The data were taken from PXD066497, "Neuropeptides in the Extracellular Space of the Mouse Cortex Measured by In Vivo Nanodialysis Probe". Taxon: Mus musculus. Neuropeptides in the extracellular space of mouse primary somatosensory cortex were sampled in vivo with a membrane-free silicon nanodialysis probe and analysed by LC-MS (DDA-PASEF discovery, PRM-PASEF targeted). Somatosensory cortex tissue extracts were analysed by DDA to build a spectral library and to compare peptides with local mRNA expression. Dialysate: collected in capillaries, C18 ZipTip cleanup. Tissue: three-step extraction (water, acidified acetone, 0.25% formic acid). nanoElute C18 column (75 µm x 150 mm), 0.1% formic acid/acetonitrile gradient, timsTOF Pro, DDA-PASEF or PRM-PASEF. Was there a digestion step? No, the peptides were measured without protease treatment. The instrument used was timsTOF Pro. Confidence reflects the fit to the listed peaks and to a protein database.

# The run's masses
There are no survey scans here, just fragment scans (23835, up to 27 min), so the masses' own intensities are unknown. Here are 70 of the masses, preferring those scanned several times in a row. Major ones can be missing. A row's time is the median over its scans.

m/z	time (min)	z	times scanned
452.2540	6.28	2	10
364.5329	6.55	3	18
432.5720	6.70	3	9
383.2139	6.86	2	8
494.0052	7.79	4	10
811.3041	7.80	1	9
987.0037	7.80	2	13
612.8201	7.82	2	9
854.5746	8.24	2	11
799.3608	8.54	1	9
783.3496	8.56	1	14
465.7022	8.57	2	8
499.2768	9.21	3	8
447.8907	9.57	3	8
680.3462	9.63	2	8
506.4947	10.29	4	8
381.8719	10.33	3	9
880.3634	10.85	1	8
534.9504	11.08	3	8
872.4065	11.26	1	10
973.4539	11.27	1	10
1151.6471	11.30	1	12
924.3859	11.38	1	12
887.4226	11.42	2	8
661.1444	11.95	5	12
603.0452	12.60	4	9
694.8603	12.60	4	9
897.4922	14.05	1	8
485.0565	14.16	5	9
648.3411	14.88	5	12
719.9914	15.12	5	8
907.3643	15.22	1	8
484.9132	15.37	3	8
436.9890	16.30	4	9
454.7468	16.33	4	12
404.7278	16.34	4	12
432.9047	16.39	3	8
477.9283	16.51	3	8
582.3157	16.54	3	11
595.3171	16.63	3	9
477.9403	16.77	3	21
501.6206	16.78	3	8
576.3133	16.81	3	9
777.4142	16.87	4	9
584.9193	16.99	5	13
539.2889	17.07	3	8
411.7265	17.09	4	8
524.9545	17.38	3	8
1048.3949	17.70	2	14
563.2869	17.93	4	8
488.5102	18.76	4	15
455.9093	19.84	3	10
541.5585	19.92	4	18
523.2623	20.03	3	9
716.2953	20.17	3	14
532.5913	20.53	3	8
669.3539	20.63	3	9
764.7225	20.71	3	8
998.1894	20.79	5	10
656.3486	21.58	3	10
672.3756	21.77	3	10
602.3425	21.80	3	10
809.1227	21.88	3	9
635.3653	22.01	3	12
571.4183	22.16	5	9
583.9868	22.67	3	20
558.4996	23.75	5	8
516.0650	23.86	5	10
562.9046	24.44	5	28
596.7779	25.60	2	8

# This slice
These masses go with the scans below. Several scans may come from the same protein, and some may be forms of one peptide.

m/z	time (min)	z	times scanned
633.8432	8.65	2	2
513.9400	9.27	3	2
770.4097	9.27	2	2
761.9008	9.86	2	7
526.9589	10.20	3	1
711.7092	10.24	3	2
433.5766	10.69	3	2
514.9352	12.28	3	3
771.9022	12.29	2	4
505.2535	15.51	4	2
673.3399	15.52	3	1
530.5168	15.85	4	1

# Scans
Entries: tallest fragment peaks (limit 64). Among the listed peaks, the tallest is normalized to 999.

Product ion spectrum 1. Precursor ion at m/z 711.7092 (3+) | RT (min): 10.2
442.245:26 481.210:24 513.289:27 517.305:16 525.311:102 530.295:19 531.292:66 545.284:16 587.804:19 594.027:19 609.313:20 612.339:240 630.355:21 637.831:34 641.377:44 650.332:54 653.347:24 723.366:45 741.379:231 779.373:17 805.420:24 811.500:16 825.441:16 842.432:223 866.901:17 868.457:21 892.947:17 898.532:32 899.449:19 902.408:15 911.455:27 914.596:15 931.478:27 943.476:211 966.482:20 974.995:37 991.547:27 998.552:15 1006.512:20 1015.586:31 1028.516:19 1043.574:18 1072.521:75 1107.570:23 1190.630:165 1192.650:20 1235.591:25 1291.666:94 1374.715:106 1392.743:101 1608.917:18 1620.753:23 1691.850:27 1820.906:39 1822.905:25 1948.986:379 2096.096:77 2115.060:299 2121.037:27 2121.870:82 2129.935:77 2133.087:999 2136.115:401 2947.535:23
Peptide call: AIKEAKGLSYETTESPRPVG
Conf.: confident
Not ruled out: nothing close
Source protein: Reticulon-1 (Rtn1, Q8K0T0)
Fragment matches:
y(5)	525.311
b(10)^2	531.292
y(6)	612.339
b(12)-17^2	637.831
y(18)^3	650.332
y(7)-18	723.366
y(7)	741.379
b(8)	811.500
y(8)	842.432
b(9)	898.532
b(17)^2	931.478
y(9)	943.476
y(18)-17^2	966.482
y(18)^2	974.995
b(10)-18	1043.574
y(10)	1072.521
b(11)	1190.630
y(11)	1235.591
b(12)	1291.666
b(13)-18	1374.715
b(13)	1392.743
y(16)	1691.850
y(17)	1820.906
y(18)	1948.986

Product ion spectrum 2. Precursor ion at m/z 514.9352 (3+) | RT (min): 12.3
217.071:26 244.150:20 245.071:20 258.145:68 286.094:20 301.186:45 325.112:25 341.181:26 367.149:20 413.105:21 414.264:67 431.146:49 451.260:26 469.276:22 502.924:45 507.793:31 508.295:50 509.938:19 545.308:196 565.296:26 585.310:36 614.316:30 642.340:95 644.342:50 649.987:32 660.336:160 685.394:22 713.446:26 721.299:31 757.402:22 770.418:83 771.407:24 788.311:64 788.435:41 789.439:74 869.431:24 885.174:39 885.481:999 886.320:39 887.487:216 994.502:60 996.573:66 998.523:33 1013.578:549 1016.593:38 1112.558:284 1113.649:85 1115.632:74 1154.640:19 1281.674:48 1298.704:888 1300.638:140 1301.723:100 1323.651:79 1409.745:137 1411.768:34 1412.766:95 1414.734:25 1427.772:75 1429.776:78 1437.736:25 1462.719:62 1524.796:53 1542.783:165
Peptide call: DEWVKPKDMLGPK
Conf.: confident
Not ruled out: nothing close
Source protein: Fumarate hydratase, mitochondrial (Fh, P97807)
Fragment matches:
y(3)	301.186
internal PKD	341.181
y(4)	414.264
internal KPKD	469.276
y(5)	545.308
y(6)	660.336
y(7)-18	770.418
y(7)-17	771.407
y(7)	788.435
y(8)	885.481
y(9)	1013.578
y(11)	1298.704
y(12)-18	1409.745
y(12)	1427.772
prec	1542.783

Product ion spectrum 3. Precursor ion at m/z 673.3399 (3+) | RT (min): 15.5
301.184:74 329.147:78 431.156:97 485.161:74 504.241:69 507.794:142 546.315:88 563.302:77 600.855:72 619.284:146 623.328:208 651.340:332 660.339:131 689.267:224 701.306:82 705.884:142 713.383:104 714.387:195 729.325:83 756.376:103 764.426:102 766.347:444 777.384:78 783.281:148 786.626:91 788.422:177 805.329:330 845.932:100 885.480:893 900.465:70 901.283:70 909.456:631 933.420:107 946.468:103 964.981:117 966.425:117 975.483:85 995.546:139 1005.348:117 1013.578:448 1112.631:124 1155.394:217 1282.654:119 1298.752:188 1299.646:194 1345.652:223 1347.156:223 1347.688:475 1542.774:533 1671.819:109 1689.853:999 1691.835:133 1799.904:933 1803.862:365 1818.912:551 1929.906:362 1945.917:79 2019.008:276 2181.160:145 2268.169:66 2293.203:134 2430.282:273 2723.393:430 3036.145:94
Against scan 2, the neutral mass is about 475.21 Da heavier. Shared peaks include that scan's y(3), y(6), y(7), y(8) and y(9).
Peptide call: AEQFDEWVKPKDMLGPK
Conf.: confident
Not ruled out: nothing close
Source protein: Fumarate hydratase, mitochondrial (Fh, P97807)
Fragment matches:
y(3)	301.184
b(3)	329.147
internal DEW	431.156
y(6)	660.339
y(12)-17^2	705.884
y(12)^2	714.387
y(7)	788.422
y(8)	885.480
y(15)-18^2	900.465
y(15)^2	909.456
y(16)-18^2	964.981
y(9)-18	995.546
y(9)	1013.578
y(10)	1112.631
y(11)	1298.752
y(13)	1542.774
y(14)-18	1671.819
y(14)	1689.853
y(15)-18	1799.904
y(16)-17	1929.906

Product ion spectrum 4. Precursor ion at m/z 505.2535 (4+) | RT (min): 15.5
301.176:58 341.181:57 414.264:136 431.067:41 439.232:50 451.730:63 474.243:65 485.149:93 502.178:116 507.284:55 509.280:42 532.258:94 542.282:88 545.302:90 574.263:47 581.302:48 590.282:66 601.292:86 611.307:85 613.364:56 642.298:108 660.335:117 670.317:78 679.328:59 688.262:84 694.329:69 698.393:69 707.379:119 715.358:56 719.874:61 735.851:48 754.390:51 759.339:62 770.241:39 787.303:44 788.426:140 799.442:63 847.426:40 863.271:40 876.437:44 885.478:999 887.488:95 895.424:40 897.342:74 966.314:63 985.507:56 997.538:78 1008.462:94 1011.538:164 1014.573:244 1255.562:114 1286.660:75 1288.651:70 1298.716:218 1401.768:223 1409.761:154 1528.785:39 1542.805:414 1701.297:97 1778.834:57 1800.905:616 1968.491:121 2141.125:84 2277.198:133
The same neutral mass as scan 3, in a different charge state and at about the same time. Recurring here: scan 3's y(6), y(7), y(8) and y(13).
Peptide call: AEQFDEWVKPKDMLGPK
Conf.: probable
Not ruled out: nothing close
Source protein: Fumarate hydratase, mitochondrial (Fh, P97807)
Fragment matches:
internal PKD	341.181
y(4)	414.264
y(9)^2	507.284
y(5)	545.302
y(6)	660.335
y(7)	788.426
y(8)	885.478
y(11)	1298.716
y(12)-18	1409.761
y(13)	1542.805
y(15)-17	1800.905

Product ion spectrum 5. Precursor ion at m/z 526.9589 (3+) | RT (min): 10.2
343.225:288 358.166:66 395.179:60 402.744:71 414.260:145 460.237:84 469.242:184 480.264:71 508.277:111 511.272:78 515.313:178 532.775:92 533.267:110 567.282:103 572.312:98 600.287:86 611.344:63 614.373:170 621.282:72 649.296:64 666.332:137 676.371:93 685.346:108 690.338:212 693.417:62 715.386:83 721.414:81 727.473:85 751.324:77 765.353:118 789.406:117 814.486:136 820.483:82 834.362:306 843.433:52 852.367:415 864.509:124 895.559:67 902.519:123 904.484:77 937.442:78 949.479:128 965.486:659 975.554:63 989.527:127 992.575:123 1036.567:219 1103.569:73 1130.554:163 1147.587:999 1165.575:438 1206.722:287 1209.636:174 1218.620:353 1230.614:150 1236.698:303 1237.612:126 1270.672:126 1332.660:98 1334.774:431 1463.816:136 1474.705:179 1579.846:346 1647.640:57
Peptide call: DEQHRVSLVTAPVK
Conf.: confident
Not ruled out: nothing close
Source protein: Reticulon-1 (Rtn1, Q8K0T0)
Fragment matches:
y(3)	343.225
y(4)	414.260
internal HRVS	480.264
y(5)	515.313
b(9)^2	532.775
y(6)	614.373
y(7)	727.473
b(6)	765.353
y(8)	814.486
b(7)-18	834.362
y(9)-18	895.559
b(8)	965.486
b(10)-18	1147.587
b(10)	1165.575
y(11)	1206.722
b(11)-18	1218.620
y(12)	1334.774
y(13)	1463.816

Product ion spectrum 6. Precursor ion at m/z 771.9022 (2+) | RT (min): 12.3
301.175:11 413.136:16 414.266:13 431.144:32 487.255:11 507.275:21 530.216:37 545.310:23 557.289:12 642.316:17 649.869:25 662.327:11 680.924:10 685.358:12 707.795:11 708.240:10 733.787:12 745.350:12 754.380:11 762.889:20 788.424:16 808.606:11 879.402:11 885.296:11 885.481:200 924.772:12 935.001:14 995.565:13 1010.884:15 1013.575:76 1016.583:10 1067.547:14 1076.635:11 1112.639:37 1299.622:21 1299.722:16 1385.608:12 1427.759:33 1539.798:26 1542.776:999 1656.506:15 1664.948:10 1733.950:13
The same neutral mass as scan 2, in a different charge state and at about the same time. Recurring here: scan 2's y(4), y(5), y(7), y(8), y(9) and y(12).
Peptide call: DEWVKPKDMLGPK
Conf.: confident
Not ruled out: nothing close
Source protein: Fumarate hydratase, mitochondrial (Fh, P97807)
Fragment matches:
b(3)-18	413.136
y(4)	414.266
b(3)	431.144
b(4)	530.216
y(5)	545.310
y(6)-18	642.316
y(11)^2	649.869
prec-18^2	762.889
y(7)	788.424
y(8)	885.481
y(9)-18	995.565
y(9)	1013.575
y(10)	1112.639
b(11)	1299.622
y(12)	1427.759
prec	1542.776

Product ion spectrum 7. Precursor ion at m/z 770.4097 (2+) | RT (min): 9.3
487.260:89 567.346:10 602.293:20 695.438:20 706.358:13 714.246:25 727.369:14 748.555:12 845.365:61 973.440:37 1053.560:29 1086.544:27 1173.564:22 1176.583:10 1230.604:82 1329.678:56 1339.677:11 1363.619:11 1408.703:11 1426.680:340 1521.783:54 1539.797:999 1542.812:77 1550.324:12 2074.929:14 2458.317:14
Peptide call: IPVGSLKNEDTPNR
Conf.: confident
Not ruled out: nothing close
Source protein: Secretogranin-2 (Scg2, Q03517)
Fragment matches:
y(4)	487.260
b(6)	567.346
y(5)	602.293
b(7)	695.438
y(7)	845.365
b(10)	1053.560
y(9)	1086.544
y(10)	1173.564
y(11)	1230.604
y(12)	1329.678
y(13)-18	1408.703
prec	1539.797

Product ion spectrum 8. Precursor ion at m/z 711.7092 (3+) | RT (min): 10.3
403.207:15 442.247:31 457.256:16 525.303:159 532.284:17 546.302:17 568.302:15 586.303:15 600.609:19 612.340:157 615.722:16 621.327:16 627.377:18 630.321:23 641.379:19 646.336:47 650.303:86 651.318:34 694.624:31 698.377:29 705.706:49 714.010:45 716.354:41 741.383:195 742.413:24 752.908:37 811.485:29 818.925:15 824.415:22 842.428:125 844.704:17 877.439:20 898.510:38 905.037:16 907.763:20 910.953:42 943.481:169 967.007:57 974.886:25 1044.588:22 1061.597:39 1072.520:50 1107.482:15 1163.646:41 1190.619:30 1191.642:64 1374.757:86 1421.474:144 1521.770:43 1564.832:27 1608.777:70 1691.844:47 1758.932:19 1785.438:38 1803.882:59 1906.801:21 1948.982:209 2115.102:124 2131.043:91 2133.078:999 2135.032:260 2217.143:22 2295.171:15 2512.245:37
The same precursor as scan 1 and at about the same time. Recurring here: scan 1's y(5), y(6), y(7), y(8), y(9), y(10), y(16) and y(18).
Peptide call: AIKEAKGLSYETTESPRPVG
Conf.: probable
Not ruled out: nothing close
Source protein: Reticulon-1 (Rtn1, Q8K0T0)
Fragment matches:
y(5)	525.303
y(6)	612.340
b(12)^2	646.336
prec-18^3	705.706
y(7)	741.383
b(8)	811.485
y(8)-18	824.415
y(8)	842.428
y(17)^2	910.953
y(9)	943.481
b(10)	1061.597
y(10)	1072.520
b(11)	1190.619
b(14)	1521.770
b(15)	1608.777
y(16)	1691.844
y(17)-17	1803.882
y(18)	1948.982

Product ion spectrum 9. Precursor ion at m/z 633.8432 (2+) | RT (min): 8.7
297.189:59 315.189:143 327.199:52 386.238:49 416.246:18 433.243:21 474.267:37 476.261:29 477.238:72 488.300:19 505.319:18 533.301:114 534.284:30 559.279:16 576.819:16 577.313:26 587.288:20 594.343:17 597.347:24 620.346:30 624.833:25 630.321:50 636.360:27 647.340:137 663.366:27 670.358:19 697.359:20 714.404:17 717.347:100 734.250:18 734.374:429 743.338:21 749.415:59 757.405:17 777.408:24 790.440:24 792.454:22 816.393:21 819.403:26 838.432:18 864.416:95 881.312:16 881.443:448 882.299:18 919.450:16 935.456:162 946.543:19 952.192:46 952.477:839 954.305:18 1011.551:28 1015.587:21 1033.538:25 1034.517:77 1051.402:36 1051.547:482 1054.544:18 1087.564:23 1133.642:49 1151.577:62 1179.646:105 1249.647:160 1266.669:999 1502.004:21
Peptide call: SKVAFSAVRSTN
Conf.: confident
Not ruled out: nothing close
Source protein: Cerebellin-4 (Cbln4, Q8BME9)
Fragment matches:
b(3)-18	297.189
b(4)	386.238
y(4)	477.238
b(5)	533.301
y(5)-17	559.279
prec-18^2	624.833
y(6)-17	630.321
y(6)	647.340
y(7)-17	717.347
y(7)	734.374
b(8)	790.440
y(8)-17	864.416
y(8)	881.443
y(9)-17	935.456
b(9)	946.543
y(9)	952.477
y(10)-18	1033.538
y(10)-17	1034.517
y(10)	1051.547
y(11)	1179.646
prec	1266.669

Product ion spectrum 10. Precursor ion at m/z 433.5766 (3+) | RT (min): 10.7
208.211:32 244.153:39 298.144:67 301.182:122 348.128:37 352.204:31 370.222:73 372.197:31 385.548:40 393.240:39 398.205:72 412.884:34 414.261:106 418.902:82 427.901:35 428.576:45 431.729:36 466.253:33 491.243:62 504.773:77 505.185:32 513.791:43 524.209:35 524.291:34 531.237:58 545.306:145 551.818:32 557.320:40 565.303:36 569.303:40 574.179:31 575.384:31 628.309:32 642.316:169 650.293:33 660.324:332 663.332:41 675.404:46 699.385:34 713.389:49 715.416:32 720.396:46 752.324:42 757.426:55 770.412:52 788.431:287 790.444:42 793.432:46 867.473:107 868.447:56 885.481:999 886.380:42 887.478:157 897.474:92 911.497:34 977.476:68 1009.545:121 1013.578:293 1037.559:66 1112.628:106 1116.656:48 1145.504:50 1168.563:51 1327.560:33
Against scan 2, the neutral mass is about 244.08 Da lighter. Shared peaks include scan 2's y(3), y(4), y(5), y(6), y(7) and y(9).
Peptide call: WVKPKDMLGPK
Conf.: probable
Not ruled out: nothing close
Source protein: Fumarate hydratase, mitochondrial (Fh, P97807)
Fragment matches:
y(3)	301.182
y(4)	414.261
prec-17^3	427.901
y(5)	545.306
y(6)-18	642.316
y(6)	660.324
y(7)-18	770.412
y(7)	788.431
y(8)-18	867.473
b(7)-17	868.447
b(7)	885.481
y(9)	1013.578
b(9)-18	1037.559
y(10)	1112.628

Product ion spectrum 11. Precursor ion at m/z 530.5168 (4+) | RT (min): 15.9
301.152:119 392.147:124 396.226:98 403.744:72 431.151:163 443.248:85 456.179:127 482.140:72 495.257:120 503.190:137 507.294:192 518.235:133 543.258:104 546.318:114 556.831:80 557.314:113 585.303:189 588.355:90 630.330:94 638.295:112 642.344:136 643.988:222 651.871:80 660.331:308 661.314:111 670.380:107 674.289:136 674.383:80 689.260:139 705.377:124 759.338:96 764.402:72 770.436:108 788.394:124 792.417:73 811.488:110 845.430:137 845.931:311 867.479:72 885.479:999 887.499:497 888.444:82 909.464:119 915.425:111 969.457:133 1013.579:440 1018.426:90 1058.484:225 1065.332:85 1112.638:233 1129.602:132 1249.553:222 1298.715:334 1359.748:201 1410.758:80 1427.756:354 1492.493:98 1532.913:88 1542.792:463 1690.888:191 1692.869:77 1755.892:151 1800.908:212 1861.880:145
Against scan 3, this peptide measures about 101.04 Da heavier. The peaks in common include scan 3's y(6), y(8), y(9), y(10), y(13) and y(15)^2.
Peptide call: TAEQFDEWVKPKDMLGPK
Conf.: confident
Not ruled out: nothing close
Source protein: Fumarate hydratase, mitochondrial (Fh, P97807)
Fragment matches:
internal DEW	431.151
y(8)^2	443.248
y(9)^2	507.294
y(10)^2	556.831
internal PKDML	585.303
y(6)	660.331
b(6)-18	674.289
y(12)-18^2	705.377
y(7)-18	770.436
y(14)^2	845.430
y(8)-18	867.479
y(8)	885.479
y(15)^2	909.464
y(9)	1013.579
y(10)	1112.638
y(11)	1298.715
y(12)-17	1410.758
y(12)	1427.756
y(13)	1542.792
y(15)-17	1800.908

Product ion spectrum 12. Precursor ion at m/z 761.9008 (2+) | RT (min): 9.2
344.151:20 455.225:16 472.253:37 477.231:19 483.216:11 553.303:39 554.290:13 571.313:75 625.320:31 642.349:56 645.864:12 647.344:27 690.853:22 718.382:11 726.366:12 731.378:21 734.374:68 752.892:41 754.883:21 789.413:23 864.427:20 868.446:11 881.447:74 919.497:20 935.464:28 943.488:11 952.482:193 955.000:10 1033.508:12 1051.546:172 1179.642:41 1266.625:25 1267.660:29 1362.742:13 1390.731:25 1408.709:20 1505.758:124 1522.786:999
Relative to scan 9, this peptide measures about 256.12 Da heavier. The peaks in common include scan 9's y(4), y(6), y(7), y(8), y(9), y(10) and y(11). Shifted by that mass: that scan's b(4) to 642.349 (b(7) here), b(5) to 789.413 (b(8) here).
Peptide call: AANSKVAFSAVRSTN
Conf.: confident
Not ruled out: nothing close
Source protein: Cerebellin-4 (Cbln4, Q8BME9)
Fragment matches:
b(4)	344.151
b(5)-17	455.225
b(5)	472.253
y(4)	477.231
b(6)-18	553.303
b(6)-17	554.290
b(6)	571.313
b(7)-17	625.320
b(7)	642.349
y(6)	647.344
y(13)^2	690.853
y(14)^2	726.366
y(7)	734.374
prec-18^2	752.892
b(8)	789.413
y(8)-17	864.427
y(8)	881.447
y(9)-17	935.464
y(9)	952.482
y(10)	1051.546
y(11)	1179.642
a(14)	1362.742
b(14)	1390.731
prec	1522.786

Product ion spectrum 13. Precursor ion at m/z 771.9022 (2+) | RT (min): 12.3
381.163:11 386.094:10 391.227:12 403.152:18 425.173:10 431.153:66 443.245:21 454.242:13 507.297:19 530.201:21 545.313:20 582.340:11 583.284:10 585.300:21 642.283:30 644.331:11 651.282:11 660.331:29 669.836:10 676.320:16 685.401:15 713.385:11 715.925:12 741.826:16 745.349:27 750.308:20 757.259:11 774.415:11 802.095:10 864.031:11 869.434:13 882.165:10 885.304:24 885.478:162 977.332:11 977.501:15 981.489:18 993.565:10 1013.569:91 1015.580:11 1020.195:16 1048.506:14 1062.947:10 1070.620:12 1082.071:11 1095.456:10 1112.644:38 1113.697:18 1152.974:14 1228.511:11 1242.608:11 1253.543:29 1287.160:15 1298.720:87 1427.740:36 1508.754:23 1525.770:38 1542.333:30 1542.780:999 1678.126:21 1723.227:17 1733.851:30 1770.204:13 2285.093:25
The same precursor as scan 6 and at about the same time. The peaks in common include scan 6's b(3), y(5), y(8), y(9), y(10) and y(12).
Peptide call: DEWVKPKDMLGPK
Conf.: confident
Not ruled out: nothing close
Source protein: Fumarate hydratase, mitochondrial (Fh, P97807)
Fragment matches:
a(3)	403.152
b(3)	431.153
y(8)^2	443.245
y(9)^2	507.297
y(5)	545.313
internal PKDML	585.300
y(6)	660.331
y(8)	885.478
y(9)	1013.569
y(10)	1112.644
b(10)	1242.608
y(11)	1298.720
y(12)	1427.740
prec	1542.780

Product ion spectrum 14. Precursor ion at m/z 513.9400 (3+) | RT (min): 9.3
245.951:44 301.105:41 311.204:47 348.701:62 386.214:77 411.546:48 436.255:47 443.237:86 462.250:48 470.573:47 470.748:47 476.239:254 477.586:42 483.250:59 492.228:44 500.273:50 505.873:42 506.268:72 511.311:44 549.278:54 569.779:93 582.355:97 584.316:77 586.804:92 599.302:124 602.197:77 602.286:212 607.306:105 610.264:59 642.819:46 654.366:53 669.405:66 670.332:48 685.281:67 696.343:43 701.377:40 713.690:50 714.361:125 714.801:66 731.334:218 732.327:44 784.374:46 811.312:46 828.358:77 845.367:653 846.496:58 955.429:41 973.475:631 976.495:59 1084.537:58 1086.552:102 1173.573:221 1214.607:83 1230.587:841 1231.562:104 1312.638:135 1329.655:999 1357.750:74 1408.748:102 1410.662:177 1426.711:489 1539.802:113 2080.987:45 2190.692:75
The same neutral mass as scan 7, in a different charge state and at about the same time. Recurring here: that scan's y(5), y(7), y(9), y(10), y(11) and y(12).
Peptide call: IPVGSLKNEDTPNR
Conf.: confident
Not ruled out: nothing close
Source protein: Secretogranin-2 (Scg2, Q03517)
Fragment matches:
y(3)	386.214
b(5)-18	436.255
internal PVGSLK	582.355
y(5)	602.286
y(11)-17^2	607.306
y(6)	731.334
y(7)-17	828.358
y(7)	845.367
y(8)	973.475
y(9)	1086.552
y(10)	1173.573
y(11)	1230.587
y(12)-17	1312.638
y(12)	1329.655
y(13)	1426.711
prec	1539.802

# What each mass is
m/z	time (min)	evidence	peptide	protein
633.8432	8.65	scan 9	SKVAFSAVRSTN	Cbln4
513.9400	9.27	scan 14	IPVGSLKNEDTPNR	Scg2
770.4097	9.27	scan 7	IPVGSLKNEDTPNR	Scg2
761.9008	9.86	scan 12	AANSKVAFSAVRSTN	Cbln4
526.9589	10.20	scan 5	DEQHRVSLVTAPVK	Rtn1
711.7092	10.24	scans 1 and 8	AIKEAKGLSYETTESPRPVG	Rtn1
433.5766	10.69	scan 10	WVKPKDMLGPK	Fh
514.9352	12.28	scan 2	DEWVKPKDMLGPK	Fh
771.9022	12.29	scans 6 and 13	DEWVKPKDMLGPK	Fh
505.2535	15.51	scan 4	AEQFDEWVKPKDMLGPK	Fh
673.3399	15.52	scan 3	AEQFDEWVKPKDMLGPK	Fh
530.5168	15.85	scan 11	TAEQFDEWVKPKDMLGPK	Fh

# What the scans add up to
- Scans 1, 5 and 8: 2 peptides of Reticulon-1 (Rtn1, Q8K0T0). These scans cover residues 269-282 and 359-378 of its 780 residues.
- Scans 2, 3, 4, 6, 10, 11 and 13: 4 peptides of Fumarate hydratase, mitochondrial (Fh, P97807). These scans cover residues 490-507 of its 507 residues.
- Scans 9 and 12: 2 peptides of Cerebellin-4 (Cbln4, Q8BME9). These scans cover residues 63-77 of its 198 residues.